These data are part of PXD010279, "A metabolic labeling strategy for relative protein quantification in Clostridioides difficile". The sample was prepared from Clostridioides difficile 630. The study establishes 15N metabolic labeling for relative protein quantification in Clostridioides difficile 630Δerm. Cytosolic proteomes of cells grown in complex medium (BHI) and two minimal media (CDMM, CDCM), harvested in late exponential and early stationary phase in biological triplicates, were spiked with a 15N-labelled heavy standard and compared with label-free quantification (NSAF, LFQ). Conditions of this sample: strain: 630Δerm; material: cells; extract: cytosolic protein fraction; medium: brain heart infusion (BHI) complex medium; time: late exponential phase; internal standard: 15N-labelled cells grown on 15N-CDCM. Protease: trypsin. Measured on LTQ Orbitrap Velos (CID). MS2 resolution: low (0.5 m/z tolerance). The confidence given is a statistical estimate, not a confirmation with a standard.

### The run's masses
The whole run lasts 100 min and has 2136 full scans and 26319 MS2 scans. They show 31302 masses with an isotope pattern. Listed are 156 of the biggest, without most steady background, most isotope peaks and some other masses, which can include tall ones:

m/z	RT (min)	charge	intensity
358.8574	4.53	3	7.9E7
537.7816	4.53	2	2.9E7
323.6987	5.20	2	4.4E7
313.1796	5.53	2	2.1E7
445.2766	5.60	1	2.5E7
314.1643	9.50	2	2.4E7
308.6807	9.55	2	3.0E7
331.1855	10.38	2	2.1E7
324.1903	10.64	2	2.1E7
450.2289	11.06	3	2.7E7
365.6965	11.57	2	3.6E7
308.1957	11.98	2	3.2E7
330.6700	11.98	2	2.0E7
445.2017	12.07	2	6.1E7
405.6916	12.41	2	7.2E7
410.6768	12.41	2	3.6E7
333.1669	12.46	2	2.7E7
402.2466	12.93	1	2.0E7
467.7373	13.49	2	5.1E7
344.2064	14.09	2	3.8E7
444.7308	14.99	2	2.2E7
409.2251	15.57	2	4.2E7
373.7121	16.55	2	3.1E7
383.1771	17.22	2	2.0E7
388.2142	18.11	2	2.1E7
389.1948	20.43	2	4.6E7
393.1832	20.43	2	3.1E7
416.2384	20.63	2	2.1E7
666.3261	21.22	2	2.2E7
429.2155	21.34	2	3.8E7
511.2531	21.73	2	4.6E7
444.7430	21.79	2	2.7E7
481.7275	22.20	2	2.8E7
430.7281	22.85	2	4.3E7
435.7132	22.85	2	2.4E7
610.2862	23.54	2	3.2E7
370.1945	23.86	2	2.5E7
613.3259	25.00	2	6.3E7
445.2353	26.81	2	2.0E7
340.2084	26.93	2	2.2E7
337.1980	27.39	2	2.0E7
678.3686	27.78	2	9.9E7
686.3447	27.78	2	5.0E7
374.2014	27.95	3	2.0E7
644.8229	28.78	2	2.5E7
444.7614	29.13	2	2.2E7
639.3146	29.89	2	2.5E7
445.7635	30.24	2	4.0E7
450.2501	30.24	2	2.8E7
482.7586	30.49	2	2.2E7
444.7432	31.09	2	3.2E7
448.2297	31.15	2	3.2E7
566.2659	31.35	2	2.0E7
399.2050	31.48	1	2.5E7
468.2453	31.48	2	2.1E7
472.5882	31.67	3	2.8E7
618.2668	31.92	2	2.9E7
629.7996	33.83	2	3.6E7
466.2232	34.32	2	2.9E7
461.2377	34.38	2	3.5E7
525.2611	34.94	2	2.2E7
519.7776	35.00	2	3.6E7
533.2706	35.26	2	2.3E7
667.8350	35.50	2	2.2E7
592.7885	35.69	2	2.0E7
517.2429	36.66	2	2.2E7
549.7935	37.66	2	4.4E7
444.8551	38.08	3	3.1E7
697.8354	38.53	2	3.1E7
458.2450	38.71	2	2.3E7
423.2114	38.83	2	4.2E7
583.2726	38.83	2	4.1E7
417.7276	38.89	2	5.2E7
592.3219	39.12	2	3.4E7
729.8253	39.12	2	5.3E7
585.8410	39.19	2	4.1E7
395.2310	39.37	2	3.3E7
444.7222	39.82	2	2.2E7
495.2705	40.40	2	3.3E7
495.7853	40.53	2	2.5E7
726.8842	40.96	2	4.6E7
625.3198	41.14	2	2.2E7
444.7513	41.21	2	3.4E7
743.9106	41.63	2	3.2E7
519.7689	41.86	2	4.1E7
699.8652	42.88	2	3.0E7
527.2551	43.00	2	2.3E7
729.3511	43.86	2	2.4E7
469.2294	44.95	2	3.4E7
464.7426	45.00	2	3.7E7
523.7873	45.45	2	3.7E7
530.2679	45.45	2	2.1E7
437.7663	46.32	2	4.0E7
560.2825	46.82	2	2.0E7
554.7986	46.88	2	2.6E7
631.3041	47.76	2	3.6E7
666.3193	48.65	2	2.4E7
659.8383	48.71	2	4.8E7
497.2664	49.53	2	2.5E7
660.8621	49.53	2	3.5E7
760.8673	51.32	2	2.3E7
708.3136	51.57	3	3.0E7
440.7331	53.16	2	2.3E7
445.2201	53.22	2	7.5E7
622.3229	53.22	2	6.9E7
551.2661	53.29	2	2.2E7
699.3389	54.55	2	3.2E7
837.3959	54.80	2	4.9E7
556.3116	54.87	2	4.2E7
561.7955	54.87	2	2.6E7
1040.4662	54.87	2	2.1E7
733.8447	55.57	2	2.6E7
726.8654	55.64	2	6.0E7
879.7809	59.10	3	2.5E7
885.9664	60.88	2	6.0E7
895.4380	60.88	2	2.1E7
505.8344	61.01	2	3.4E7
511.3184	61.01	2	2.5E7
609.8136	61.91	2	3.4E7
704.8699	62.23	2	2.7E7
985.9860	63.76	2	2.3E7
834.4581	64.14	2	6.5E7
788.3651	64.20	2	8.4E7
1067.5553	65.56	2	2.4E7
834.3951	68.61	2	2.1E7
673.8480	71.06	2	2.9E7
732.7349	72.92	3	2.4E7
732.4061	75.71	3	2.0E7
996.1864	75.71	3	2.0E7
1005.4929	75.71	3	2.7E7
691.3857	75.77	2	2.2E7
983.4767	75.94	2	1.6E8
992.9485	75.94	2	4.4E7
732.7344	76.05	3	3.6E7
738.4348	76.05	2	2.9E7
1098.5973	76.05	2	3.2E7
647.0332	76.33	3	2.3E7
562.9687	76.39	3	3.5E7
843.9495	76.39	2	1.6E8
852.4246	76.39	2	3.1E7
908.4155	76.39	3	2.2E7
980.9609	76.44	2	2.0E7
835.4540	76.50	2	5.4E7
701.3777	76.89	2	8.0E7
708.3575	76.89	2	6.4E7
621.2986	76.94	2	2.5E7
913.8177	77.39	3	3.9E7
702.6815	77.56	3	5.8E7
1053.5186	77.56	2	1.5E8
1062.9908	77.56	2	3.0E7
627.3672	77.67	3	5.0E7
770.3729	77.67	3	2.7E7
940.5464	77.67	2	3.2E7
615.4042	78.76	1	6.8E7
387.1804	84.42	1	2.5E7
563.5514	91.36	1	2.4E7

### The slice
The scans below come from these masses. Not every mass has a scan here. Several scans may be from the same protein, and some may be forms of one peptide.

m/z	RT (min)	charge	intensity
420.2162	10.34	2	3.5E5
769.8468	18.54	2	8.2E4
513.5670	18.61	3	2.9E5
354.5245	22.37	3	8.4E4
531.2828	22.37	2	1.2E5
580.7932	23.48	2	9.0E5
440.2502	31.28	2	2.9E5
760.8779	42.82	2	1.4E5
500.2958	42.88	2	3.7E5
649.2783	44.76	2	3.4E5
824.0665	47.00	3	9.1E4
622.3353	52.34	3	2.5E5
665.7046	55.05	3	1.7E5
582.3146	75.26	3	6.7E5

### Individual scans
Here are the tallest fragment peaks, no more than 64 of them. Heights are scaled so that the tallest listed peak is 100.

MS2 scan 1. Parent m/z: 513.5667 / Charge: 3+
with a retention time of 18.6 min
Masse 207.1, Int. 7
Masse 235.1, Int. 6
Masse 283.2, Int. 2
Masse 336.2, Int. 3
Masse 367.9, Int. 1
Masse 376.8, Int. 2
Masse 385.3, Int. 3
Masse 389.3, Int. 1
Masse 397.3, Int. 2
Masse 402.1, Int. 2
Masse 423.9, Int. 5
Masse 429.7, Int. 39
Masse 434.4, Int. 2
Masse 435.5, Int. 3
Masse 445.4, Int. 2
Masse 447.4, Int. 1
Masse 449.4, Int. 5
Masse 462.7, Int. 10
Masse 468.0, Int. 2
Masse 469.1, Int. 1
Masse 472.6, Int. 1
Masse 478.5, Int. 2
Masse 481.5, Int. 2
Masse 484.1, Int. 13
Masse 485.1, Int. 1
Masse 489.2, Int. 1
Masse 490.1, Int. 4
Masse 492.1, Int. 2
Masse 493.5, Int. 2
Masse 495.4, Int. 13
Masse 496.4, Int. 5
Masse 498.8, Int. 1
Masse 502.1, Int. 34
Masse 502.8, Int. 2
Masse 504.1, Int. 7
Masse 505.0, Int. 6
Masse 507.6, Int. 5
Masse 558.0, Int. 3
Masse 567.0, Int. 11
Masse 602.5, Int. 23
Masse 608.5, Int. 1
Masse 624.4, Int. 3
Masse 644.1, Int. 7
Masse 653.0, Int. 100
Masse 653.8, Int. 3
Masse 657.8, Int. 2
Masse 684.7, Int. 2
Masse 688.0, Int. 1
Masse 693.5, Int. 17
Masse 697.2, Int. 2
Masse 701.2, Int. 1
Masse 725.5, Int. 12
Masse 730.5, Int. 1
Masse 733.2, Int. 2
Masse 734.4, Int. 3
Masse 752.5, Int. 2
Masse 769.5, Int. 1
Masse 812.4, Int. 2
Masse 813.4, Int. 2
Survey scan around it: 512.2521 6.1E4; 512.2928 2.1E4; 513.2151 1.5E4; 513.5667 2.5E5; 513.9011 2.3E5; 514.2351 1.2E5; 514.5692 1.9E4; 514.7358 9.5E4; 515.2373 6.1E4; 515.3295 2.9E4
Peak annotations: 653.0 = y11^2+, 429.7 = y11-H2O^3+, 502.1 = y8^2+, 602.5 = y10^2+, 495.4 = y4, 484.1 = y12-H2O^3+, 725.5 = y12-H2O^2+, 567.0 = y9^2+, 207.1 = a2, 235.1 = b2, 496.4 = y4 13C, 624.4 = y5, 336.2 = b3, 376.8 = y6^2+
Top candidate: AYTAENHQEYNAK
Confidence in the match: 0.99
From: UDP-N-acetylglucosamine--N-acetylmuramyl-(pentapeptide) pyrophosphoryl-undecaprenol N-acetylglucosamine transferase (murG, Q182Y6)

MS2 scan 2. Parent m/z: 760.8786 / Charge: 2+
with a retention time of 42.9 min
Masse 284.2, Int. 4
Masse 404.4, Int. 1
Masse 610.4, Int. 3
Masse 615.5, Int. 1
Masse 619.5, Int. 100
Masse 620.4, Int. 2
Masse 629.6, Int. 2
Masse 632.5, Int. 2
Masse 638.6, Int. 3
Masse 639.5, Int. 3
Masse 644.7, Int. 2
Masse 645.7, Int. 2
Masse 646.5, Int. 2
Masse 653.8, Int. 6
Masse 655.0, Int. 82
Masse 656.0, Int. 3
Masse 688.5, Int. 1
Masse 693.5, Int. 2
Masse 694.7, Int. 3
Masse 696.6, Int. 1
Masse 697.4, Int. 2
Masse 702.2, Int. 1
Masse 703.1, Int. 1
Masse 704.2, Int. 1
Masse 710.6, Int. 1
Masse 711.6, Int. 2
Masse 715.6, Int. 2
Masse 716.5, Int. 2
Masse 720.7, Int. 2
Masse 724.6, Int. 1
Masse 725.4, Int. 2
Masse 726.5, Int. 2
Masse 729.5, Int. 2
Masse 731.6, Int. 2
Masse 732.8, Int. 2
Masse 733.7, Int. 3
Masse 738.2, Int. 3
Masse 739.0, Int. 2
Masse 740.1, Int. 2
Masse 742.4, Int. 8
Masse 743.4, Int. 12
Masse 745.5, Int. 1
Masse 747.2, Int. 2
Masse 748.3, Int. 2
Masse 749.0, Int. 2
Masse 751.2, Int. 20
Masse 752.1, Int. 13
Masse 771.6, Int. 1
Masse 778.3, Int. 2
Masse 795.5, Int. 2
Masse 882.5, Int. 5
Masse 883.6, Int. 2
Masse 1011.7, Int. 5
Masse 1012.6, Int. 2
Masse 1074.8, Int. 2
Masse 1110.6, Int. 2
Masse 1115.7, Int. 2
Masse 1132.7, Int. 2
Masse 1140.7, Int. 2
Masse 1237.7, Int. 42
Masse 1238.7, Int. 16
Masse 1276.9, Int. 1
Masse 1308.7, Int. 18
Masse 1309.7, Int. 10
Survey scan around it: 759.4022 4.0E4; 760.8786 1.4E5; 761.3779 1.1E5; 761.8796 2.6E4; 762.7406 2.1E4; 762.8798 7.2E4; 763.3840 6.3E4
Peak annotations: 619.5 = y10^2+, 655.0 = y11^2+, 1237.7 = y10, 1308.7 = y11, 1238.7 = y10 13C, 1309.7 = y11 13C, 882.5 = y7, 1011.7 = y8, 284.2 = b3, 610.4 = y10-H2O^2+, 639.5 = b6, 795.5 = y6, 726.5 = b7, 632.5 = y5, 1012.6 = y8 13C, 883.6 = y7 13C
Top candidate: IVAPEESYNELEK
Confidence in the match: 0.99
From: Serine--tRNA ligase (serS1A, Q183S4)

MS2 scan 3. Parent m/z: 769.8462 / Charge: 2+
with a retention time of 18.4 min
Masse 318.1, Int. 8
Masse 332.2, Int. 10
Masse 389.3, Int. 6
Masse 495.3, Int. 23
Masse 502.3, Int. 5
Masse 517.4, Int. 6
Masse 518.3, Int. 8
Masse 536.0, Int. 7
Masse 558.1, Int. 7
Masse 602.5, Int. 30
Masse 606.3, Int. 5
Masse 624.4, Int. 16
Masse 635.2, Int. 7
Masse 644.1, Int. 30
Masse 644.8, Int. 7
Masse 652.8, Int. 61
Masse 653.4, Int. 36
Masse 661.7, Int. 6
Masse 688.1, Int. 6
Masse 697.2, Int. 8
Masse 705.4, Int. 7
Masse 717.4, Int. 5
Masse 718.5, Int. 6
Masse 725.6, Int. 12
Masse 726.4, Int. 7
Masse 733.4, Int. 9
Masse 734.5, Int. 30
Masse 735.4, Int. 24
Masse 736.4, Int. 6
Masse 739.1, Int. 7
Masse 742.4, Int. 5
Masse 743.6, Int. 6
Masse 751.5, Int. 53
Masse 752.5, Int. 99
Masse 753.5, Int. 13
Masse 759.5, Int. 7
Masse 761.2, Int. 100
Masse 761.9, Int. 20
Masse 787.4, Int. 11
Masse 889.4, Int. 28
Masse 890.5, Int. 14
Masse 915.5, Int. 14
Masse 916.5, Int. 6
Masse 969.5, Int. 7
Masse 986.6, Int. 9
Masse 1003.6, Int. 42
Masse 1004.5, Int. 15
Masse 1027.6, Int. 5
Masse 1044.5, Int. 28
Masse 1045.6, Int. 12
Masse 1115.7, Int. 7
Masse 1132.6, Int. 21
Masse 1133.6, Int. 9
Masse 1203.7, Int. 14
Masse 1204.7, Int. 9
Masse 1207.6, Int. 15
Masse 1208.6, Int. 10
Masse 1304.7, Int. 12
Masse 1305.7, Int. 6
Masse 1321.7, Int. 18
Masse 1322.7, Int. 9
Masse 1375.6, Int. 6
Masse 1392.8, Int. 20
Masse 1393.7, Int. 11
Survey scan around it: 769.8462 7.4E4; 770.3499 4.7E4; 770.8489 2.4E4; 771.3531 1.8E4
Same neutral mass as scan 1, at another charge and at about the same time. Shared peaks include that scan's y4, y5, y8^2+, y10^2+ and y11^2+.
Peak annotations: 761.2 = p-H2O^2+, 752.5 = y6, 652.8 = y11^2+, 1003.6 = y8, 602.5 = y10^2+, 644.1 = y11-H2O^2+, 734.5 = y12^2+ or y6-H2O, 889.4 = y7, 1044.5 = b9, 495.3 = y4, 1132.6 = y9, 1392.8 = b12, 1321.7 = b11, 624.4 = y5, 1004.5 = y8 13C, 1207.6 = b10, 1203.7 = y10, 915.5 = b8, 890.5 = y7 13C, 753.5 = y6 13C, 1045.6 = b9 13C, 1304.7 = y11, 725.6 = y12-H2O^2+, 787.4 = b7, 1393.7 = b12 13C, 1208.6 = b10 13C, 332.2 = y3, 986.6 = y8-NH3, 1322.7 = b11 13C, 1204.7 = y10 13C, 1133.6 = y9 13C, 518.3 = b5-H2O, 318.1 = b3-H2O, 759.5 = a7, 1115.7 = y9-NH3, 916.5 = b8 13C, 389.3 = b4-H2O, 1305.7 = y11 13C, 1375.6 = b12-NH3, 502.3 = y8^2+, 606.3 = y5-H2O, 1027.6 = b9-NH3
Top candidate: AYTAENHQEYNAK
Confidence in the match: 0.99
From: UDP-N-acetylglucosamine--N-acetylmuramyl-(pentapeptide) pyrophosphoryl-undecaprenol N-acetylglucosamine transferase (murG, Q182Y6)

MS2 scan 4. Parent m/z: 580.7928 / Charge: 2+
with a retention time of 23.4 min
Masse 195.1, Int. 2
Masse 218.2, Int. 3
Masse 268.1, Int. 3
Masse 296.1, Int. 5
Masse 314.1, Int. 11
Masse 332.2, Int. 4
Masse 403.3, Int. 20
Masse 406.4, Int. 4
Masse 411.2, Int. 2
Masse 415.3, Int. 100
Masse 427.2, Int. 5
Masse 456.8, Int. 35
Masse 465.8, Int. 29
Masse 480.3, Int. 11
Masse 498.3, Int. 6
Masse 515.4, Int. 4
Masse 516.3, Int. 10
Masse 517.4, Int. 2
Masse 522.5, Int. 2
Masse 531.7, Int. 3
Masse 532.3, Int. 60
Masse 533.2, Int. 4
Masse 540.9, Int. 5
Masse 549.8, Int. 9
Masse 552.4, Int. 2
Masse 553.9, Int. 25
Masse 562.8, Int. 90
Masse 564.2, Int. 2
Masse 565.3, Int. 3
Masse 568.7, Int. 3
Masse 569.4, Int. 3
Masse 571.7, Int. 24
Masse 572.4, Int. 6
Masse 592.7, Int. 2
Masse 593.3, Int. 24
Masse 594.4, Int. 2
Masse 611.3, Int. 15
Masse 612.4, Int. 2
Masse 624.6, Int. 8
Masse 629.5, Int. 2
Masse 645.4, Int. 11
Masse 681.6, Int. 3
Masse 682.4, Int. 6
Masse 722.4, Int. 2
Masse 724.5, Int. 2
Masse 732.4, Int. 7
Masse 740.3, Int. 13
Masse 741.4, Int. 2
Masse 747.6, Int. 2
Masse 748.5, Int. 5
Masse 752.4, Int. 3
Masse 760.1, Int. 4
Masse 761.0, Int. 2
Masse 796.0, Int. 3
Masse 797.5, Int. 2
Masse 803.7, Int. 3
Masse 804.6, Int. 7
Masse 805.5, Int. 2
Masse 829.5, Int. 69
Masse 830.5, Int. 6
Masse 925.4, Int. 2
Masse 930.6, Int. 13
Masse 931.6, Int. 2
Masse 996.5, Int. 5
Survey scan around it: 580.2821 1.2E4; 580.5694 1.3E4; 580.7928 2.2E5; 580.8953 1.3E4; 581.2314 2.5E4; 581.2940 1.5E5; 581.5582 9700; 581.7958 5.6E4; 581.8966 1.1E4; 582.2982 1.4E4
Peak annotations: 415.3 = y8^2+, 829.5 = y8, 532.3 = y5, 456.8 = y9-H2O^2+, 465.8 = y9^2+, 571.7 = p-H2O^2+, 403.3 = y4, 611.3 = b6-H2O, 930.6 = y9, 740.3 = b7-H2O, 645.4 = y6, 314.1 = b3-H2O, 516.3 = b5 or y10^2+, 732.4 = y7, 830.5 = y8 13C, 498.3 = b5-H2O, 996.5 = b10-H2O, 533.2 = y5 13C, 515.4 = y5-NH3, 332.2 = b3, 218.2 = y2, 931.6 = y9 13C, 925.4 = b9-H2O, 741.4 = b7-H2O 13C, 411.2 = b4-H2O, 629.5 = b6, 612.4 = b6-H2O 13C
Top candidate: ETTPSIEGQAK
Confidence in the match: 0.99
From: UDP-N-acetylglucosamine--N-acetylmuramyl-(pentapeptide) pyrophosphoryl-undecaprenol N-acetylglucosamine transferase (murG, Q182Y6)

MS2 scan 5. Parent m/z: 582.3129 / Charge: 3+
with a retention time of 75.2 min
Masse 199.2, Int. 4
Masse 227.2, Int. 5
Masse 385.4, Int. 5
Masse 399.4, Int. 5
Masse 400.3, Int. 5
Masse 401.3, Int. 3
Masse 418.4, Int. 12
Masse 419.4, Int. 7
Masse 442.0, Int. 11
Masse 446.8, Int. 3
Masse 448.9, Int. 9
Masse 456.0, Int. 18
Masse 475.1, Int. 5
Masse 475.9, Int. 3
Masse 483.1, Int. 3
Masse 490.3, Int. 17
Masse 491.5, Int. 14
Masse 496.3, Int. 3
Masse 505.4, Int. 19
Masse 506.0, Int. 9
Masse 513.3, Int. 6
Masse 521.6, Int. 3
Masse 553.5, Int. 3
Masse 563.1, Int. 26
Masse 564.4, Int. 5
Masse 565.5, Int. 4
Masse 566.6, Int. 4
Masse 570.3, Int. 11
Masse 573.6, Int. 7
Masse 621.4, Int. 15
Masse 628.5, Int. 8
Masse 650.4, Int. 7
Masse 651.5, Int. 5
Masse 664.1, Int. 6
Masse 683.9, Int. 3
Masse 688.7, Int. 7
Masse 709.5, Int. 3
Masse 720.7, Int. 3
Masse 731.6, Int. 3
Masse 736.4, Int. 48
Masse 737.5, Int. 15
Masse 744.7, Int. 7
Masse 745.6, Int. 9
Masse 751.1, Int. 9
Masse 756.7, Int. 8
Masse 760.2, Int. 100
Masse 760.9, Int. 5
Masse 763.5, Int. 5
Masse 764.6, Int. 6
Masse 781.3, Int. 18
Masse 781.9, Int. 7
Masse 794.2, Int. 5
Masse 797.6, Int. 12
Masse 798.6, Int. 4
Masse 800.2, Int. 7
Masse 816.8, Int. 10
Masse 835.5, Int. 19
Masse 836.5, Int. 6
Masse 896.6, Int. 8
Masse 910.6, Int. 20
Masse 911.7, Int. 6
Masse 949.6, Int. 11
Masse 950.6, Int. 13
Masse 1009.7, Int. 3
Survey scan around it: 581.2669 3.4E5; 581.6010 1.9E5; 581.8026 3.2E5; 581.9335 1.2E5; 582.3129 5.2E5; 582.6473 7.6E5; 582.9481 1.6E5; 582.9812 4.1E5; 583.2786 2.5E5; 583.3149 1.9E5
Peak annotations: 760.2 = y14^2+, 736.4 = y7, 563.1 = b10^2+, 910.6 = b8, 835.5 = y8, 505.4 = b9^2+, 456.0 = b8^2+, 490.3 = y5, 737.5 = y7 13C, 621.4 = y6, 797.6 = b7, 418.4 = y8^2+, 816.8 = y15^2+, 751.1 = y14-H2O^2+, 628.5 = b11^2+, 800.2 = b15^2+, 911.7 = b8 13C, 664.1 = b12^2+, 836.5 = y8 13C, 227.2 = b2, 199.2 = a2, 798.6 = b7 13C, 731.6 = y13^2+, 1009.7 = b9
Top candidate: LLGDRELLVDMANASK
Confidence in the match: 0.99
From: UDP-N-acetylglucosamine--N-acetylmuramyl-(pentapeptide) pyrophosphoryl-undecaprenol N-acetylglucosamine transferase (murG, Q182Y6)

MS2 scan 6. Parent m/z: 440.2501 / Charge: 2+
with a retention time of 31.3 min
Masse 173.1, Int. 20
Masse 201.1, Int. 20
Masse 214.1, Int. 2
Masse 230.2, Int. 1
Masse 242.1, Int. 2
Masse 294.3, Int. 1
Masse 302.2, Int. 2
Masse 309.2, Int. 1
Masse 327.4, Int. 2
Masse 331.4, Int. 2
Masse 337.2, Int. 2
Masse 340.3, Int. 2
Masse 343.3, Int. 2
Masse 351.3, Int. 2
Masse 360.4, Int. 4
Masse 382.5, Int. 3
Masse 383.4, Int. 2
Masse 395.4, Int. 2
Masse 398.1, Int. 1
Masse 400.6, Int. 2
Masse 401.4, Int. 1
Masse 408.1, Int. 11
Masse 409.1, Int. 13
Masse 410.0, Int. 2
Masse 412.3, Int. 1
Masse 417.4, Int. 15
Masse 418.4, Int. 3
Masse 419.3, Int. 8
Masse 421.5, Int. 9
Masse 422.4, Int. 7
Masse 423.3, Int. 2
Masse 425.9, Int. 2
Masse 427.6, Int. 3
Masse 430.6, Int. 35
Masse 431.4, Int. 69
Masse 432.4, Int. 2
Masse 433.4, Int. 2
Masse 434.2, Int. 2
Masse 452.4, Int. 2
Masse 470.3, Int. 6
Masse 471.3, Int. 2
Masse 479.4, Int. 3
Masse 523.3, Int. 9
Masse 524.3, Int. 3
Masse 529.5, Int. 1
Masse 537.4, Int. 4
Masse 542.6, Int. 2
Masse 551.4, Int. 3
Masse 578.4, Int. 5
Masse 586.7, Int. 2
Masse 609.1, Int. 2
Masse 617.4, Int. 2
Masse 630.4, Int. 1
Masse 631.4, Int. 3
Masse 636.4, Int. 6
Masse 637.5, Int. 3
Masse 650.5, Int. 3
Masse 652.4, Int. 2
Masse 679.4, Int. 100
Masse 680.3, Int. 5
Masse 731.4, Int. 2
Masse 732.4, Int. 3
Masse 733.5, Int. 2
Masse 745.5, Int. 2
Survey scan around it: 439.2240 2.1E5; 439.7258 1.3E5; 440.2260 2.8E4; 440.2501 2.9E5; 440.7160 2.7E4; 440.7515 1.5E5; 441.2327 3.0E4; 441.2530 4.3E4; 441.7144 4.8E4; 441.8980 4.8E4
Peak annotations: 679.4 = y6, 431.4 = p-H2O^2+, 173.1 = a2, 201.1 = b2, 680.3 = y6 13C, 578.4 = y5, 479.4 = y4, 351.3 = y3, 340.3 = y6^2+
Top candidate: TVTVQGFK
Confidence in the match: 0.99
From: UDP-N-acetylglucosamine--N-acetylmuramyl-(pentapeptide) pyrophosphoryl-undecaprenol N-acetylglucosamine transferase (murG, Q182Y6)

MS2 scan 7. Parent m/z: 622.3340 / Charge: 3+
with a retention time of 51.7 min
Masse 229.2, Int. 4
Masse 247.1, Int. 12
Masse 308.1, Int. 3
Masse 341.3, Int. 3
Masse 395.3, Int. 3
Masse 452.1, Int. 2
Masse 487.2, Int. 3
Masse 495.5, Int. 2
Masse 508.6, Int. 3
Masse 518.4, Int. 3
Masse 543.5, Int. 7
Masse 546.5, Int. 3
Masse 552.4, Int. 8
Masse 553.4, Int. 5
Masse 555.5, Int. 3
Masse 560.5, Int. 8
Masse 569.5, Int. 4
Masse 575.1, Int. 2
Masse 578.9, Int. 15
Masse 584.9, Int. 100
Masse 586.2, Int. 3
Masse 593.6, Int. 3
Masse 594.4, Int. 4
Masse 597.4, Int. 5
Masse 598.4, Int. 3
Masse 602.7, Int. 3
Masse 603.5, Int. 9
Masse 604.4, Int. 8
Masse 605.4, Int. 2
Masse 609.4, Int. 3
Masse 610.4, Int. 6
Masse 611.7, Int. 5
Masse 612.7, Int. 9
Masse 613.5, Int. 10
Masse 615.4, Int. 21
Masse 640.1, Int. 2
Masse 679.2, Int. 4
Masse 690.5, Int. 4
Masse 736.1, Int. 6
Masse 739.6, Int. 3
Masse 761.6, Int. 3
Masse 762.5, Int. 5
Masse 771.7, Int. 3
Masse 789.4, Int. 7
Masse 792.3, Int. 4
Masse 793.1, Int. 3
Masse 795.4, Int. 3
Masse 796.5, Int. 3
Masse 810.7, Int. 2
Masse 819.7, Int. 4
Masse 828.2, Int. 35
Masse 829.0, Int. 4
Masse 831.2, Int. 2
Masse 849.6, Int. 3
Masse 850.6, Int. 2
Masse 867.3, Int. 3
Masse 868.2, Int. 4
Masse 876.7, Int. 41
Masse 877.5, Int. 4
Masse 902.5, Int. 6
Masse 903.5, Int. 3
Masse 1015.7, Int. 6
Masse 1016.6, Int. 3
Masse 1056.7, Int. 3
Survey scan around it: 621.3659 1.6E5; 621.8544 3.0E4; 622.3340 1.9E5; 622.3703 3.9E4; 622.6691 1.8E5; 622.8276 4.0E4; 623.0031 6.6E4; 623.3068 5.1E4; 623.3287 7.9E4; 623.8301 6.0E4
Peak annotations: 584.9 = y16^3+, 876.7 = y16^2+, 828.2 = y15^2+, 615.4 = y6, 578.9 = y16-H2O^3+, 552.4 = b10^2+ or y15^3+, 736.1 = y13^2+, 902.5 = b8, 597.4 = y6-H2O, 762.5 = y7, 395.3 = b4, 903.5 = b8 13C, 849.6 = y8, 518.4 = y5
Top candidate: IPAIIHEQNSFPGVTNK
Confidence in the match: 0.99
From: UDP-N-acetylglucosamine--N-acetylmuramyl-(pentapeptide) pyrophosphoryl-undecaprenol N-acetylglucosamine transferase (murG, Q182Y6)

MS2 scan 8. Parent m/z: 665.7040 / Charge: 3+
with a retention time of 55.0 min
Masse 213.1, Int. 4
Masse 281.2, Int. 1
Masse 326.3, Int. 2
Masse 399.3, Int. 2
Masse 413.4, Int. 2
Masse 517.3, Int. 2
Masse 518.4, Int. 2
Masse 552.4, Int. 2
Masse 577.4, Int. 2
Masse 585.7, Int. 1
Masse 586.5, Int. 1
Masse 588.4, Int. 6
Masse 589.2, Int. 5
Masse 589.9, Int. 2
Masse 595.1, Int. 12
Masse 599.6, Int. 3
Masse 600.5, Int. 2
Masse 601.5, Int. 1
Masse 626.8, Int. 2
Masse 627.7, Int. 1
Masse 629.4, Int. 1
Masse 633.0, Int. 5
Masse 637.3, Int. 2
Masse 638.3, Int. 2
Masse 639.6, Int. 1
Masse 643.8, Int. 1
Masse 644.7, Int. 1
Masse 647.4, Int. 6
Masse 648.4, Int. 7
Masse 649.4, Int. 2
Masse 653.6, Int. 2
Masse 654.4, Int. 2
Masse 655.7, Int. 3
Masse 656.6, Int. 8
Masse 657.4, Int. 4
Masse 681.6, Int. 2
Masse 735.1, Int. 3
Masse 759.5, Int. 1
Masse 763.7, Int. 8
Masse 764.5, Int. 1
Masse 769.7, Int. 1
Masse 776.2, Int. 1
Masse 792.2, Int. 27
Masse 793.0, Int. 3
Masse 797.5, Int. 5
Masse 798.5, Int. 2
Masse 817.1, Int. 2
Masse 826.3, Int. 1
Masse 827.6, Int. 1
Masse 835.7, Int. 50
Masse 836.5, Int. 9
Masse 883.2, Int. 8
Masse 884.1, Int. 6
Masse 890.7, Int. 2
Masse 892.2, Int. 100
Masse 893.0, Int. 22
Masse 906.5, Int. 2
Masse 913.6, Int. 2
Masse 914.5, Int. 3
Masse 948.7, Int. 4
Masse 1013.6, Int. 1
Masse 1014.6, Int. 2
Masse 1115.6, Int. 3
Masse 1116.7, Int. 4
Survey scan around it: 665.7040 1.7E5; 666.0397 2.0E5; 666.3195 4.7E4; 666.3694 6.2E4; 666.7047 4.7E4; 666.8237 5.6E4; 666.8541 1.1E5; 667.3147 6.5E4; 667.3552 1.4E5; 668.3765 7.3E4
Peak annotations: 892.2 = y19^2+, 835.7 = y18^2+, 792.2 = y17^2+, 595.1 = y19^3+, 883.2 = y19-H2O^2+, 763.7 = y16^2+, 648.4 = b14^2+, 797.5 = y8, 948.7 = y20^2+, 213.1 = b2, 735.1 = y15^2+, 326.3 = b3, 798.5 = y8 13C
Top candidate: VLLSGGGTGGHVYPAIAIANK
Confidence in the match: 0.99
From: UDP-N-acetylglucosamine--N-acetylmuramyl-(pentapeptide) pyrophosphoryl-undecaprenol N-acetylglucosamine transferase (murG, Q182Y6)

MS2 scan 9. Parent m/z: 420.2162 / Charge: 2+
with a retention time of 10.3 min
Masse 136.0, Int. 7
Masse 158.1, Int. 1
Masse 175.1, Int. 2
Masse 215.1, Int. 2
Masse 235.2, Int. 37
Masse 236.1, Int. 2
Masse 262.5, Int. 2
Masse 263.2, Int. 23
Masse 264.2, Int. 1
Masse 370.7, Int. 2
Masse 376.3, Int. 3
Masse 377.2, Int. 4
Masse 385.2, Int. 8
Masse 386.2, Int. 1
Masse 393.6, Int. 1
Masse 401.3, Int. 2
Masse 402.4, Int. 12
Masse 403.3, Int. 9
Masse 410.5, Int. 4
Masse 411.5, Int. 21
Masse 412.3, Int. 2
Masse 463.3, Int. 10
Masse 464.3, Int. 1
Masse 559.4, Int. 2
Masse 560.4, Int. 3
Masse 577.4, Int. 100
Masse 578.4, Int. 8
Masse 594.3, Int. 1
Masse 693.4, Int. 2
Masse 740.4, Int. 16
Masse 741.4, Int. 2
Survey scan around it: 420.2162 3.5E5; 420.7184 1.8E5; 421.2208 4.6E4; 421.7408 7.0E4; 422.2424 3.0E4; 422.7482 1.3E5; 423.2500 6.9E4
Peak annotations: 577.4 = y5, 235.2 = a2, 263.2 = b2, 411.5 = p-H2O^2+, 740.4 = y6, 463.3 = y4, 578.4 = y5 13C, 136.0 = imm(Y), 377.2 = b3, 560.4 = y5-NH3, 376.3 = y3, 741.4 = y6 13C, 693.4 = b6
Top candidate: VYNSTQK
Confidence in the match: 0.99
From: UDP-N-acetylglucosamine--N-acetylmuramyl-(pentapeptide) pyrophosphoryl-undecaprenol N-acetylglucosamine transferase (murG, Q182Y6)

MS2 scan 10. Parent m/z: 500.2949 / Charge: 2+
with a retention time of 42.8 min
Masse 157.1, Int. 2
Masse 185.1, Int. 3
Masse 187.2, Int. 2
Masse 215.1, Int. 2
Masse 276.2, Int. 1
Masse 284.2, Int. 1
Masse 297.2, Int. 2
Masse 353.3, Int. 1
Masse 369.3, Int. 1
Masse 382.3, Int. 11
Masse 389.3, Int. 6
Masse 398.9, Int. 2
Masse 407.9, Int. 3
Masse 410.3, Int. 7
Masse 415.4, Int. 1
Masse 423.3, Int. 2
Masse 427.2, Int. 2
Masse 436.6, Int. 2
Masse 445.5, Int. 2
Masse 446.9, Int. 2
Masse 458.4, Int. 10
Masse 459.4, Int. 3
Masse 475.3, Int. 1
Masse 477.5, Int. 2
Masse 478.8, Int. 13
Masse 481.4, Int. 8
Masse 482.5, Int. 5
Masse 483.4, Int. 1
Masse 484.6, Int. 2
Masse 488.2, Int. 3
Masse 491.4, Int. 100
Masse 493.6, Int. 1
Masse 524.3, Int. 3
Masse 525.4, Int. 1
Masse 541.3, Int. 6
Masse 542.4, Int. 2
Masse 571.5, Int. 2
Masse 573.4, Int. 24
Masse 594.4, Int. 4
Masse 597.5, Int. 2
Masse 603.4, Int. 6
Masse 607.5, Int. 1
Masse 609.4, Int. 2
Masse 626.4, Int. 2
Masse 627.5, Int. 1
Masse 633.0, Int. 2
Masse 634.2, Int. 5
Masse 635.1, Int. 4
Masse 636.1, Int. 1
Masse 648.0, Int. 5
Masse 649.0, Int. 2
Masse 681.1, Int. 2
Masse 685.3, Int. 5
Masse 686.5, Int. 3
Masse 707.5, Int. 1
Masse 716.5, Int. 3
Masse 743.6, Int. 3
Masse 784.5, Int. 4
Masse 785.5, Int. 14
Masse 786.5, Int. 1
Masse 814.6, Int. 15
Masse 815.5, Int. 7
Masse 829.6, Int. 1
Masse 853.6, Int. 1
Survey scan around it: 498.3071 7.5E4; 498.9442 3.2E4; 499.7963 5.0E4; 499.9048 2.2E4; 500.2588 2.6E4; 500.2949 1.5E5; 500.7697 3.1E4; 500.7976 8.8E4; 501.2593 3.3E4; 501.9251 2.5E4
Peak annotations: 491.4 = p-H2O^2+, 573.4 = y5, 814.6 = y8, 481.4 = b6-NH3, 410.3 = b5-NH3, 815.5 = y8 13C, 389.3 = y3, 594.4 = b7-NH3, 743.6 = y7, 407.9 = y8^2+, 297.2 = b4-NH3
Top candidate: QGAGIAILEK
Confidence in the match: 0.99
From: UDP-N-acetylglucosamine--N-acetylmuramyl-(pentapeptide) pyrophosphoryl-undecaprenol N-acetylglucosamine transferase (murG, Q182Y6)

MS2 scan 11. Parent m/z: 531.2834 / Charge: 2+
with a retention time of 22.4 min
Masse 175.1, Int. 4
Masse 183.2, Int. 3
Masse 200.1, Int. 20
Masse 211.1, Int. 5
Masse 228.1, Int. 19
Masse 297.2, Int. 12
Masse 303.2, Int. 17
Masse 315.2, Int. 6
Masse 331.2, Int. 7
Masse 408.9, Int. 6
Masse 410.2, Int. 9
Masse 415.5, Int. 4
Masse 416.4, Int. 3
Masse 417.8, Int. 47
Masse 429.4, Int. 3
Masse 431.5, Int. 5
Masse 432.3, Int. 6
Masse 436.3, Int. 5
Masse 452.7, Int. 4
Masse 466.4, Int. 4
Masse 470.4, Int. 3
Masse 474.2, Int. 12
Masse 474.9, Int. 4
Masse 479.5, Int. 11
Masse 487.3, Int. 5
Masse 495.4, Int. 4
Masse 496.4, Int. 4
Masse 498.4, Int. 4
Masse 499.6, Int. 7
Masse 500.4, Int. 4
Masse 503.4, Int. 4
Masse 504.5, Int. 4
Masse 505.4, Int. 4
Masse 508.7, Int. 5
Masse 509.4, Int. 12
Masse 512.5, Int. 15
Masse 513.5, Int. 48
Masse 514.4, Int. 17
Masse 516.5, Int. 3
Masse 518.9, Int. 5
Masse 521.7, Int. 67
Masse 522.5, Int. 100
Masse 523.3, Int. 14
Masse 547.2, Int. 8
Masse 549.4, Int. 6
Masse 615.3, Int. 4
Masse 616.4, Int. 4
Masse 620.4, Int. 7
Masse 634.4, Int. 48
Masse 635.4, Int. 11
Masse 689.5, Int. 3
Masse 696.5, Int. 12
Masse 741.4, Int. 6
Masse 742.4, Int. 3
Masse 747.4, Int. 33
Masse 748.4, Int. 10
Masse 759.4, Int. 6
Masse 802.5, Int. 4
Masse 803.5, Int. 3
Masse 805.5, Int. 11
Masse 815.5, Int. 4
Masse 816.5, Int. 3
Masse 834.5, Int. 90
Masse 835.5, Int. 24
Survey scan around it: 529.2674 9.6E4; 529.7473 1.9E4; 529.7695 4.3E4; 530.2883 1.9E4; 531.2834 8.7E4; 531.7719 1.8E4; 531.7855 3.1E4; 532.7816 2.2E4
Peak annotations: 522.5 = p-H2O^2+, 834.5 = y7, 634.4 = y5, 417.8 = y7^2+, 747.4 = y6, 835.5 = y7 13C, 200.1 = a2, 228.1 = b2, 303.2 = y2, 297.2 = b3-H2O, 474.2 = y8^2+, 635.4 = y5 13C, 748.4 = y6 13C, 410.2 = b4-H2O, 547.2 = y4, 432.3 = y3, 759.4 = b7, 315.2 = b3, 741.4 = b7-H2O, 487.3 = a5, 211.1 = b2-NH3, 616.4 = y5-H2O, 175.1 = y1
Top candidate: NLSISDEKR
Confidence in the match: 0.99
From: UDP-N-acetylglucosamine--N-acetylmuramyl-(pentapeptide) pyrophosphoryl-undecaprenol N-acetylglucosamine transferase (murG, Q182Y6)

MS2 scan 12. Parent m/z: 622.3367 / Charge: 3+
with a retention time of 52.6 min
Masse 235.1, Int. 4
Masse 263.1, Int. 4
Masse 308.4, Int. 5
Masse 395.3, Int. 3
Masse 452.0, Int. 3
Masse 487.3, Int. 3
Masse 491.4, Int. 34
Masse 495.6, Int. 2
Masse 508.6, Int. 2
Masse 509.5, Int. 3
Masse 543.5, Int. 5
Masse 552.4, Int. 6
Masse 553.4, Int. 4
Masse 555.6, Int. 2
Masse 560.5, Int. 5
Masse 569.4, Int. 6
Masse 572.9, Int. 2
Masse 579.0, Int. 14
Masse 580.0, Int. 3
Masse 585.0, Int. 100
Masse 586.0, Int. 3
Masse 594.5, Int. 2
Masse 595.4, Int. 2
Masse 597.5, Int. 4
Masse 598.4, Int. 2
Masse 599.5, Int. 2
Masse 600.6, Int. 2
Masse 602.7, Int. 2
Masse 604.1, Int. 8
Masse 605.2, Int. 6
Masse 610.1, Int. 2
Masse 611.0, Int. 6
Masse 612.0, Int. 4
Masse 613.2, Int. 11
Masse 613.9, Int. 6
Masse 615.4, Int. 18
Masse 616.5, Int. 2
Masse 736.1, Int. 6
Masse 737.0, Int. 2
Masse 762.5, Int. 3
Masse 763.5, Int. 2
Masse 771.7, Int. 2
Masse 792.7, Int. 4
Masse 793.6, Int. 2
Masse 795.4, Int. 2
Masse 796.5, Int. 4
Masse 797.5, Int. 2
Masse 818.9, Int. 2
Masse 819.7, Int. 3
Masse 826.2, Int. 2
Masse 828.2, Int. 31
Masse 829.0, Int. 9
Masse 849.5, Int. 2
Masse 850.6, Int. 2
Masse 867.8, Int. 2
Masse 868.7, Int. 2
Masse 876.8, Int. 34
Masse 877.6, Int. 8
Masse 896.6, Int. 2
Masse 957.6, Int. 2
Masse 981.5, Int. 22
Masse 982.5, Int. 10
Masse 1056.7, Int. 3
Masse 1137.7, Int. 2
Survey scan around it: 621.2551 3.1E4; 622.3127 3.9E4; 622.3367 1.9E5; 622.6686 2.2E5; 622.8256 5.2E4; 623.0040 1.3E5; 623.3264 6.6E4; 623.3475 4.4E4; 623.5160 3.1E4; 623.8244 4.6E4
Same precursor as scan 7. The peaks in common include that scan's b4, y6, y7, y8, y13^2+, y15^2+, y16^2+ and y16^3+.
Peak annotations: 585.0 = y16^3+, 876.8 = y16^2+, 828.2 = y15^2+, 615.4 = y6, 579.0 = y16-H2O^3+ or y16-NH3^3+, 611.0 = y11^2+, 736.1 = y13^2+, 792.7 = y14^2+, 395.3 = b4, 762.5 = y7, 616.5 = y6 13C, 849.5 = y8, 763.5 = y7 13C
Top candidate: IPAIIHEQNSFPGVTNK
Confidence in the match: 0.99
From: UDP-N-acetylglucosamine--N-acetylmuramyl-(pentapeptide) pyrophosphoryl-undecaprenol N-acetylglucosamine transferase (murG, Q182Y6)

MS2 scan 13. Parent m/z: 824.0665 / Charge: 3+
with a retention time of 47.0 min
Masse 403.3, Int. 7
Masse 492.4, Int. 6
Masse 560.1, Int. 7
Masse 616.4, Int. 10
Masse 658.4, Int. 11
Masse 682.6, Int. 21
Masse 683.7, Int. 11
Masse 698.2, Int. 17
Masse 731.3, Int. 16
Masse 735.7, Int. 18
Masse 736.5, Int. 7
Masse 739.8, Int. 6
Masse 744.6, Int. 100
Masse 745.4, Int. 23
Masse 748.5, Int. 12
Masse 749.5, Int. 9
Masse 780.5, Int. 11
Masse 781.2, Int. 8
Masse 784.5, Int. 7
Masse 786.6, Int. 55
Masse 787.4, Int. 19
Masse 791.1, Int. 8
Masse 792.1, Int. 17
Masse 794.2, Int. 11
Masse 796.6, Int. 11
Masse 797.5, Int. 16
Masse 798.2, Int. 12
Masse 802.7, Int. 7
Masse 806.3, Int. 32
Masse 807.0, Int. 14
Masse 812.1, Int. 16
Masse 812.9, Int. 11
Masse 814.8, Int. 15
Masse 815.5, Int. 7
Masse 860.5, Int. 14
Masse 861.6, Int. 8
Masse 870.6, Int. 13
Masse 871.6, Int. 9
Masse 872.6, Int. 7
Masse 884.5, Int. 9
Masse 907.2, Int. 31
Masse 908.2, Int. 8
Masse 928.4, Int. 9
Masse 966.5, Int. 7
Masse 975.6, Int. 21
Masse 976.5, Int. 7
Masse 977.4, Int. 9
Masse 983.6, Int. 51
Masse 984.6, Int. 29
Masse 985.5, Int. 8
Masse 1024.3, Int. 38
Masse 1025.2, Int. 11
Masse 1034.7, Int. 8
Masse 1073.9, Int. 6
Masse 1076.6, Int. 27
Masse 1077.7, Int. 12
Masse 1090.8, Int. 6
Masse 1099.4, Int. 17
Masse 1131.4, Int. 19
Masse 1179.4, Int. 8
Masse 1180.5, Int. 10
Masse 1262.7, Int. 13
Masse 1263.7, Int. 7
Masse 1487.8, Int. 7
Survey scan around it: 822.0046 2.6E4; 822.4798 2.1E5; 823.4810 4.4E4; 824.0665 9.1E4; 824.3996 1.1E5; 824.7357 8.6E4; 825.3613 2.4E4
Peak annotations: 744.6 = y13^2+, 786.6 = y21^3+, 983.6 = b9, 1024.3 = y18^2+, 806.3 = b15^2+, 907.2 = y16^2+, 984.6 = b9 13C, 1076.6 = y9, 975.6 = y17^2+ or y8, 698.2 = b13^2+, 1099.4 = b20^2+, 731.3 = y6, 860.5 = y7, 870.6 = b16^2+, 1262.7 = y11, 1077.7 = y9 13C, 748.5 = b14^2+, 658.4 = b6, 794.2 = y14^2+, 616.4 = y5, 928.4 = b17^2+, 884.5 = b8, 861.6 = y7 13C, 1034.7 = b19^2+, 1179.4 = y21^2+, 1487.8 = y13, 1263.7 = y11 13C, 403.3 = y3, 1073.9 = y19^2+, 492.4 = b9^2+
Top candidate: IPNVPHPEVPQGETDEDNVEVR
Confidence in the match: 0.99
From: Serine--tRNA ligase (serS1A, Q183S4)

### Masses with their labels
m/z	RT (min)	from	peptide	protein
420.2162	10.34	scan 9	VYNSTQK	murG
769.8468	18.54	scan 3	AYTAENHQEYNAK	murG
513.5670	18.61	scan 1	AYTAENHQEYNAK	murG
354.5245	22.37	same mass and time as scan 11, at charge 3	NLSISDEKR	murG
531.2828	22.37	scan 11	NLSISDEKR	murG
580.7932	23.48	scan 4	ETTPSIEGQAK	murG
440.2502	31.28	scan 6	TVTVQGFK	murG
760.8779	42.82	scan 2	IVAPEESYNELEK	serS1A
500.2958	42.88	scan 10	QGAGIAILEK	murG
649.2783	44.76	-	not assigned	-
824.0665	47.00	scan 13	IPNVPHPEVPQGETDEDNVEVR	serS1A
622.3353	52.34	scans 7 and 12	IPAIIHEQNSFPGVTNK	murG
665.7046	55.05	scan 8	VLLSGGGTGGHVYPAIAIANK	murG
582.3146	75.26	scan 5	LLGDRELLVDMANASK	murG

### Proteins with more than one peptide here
- Scans 1, 3, 4, 5, 6, 7, 8, 9, 10, 11 and 12: 9 peptides of UDP-N-acetylglucosamine--N-acetylmuramyl-(pentapeptide) pyrophosphoryl-undecaprenol N-acetylglucosamine transferase (murG, Q182Y6). These scans cover residues 4-24, 57-64, 117-133, 183-191, 292-304, 309-318, 332-347, 365-371 and 392-402 of its 409 residues.
- Scans 2 and 13: 2 peptides of Serine--tRNA ligase (serS1A, Q183S4). These scans cover residues 104-125 and 289-301 of its 423 residues.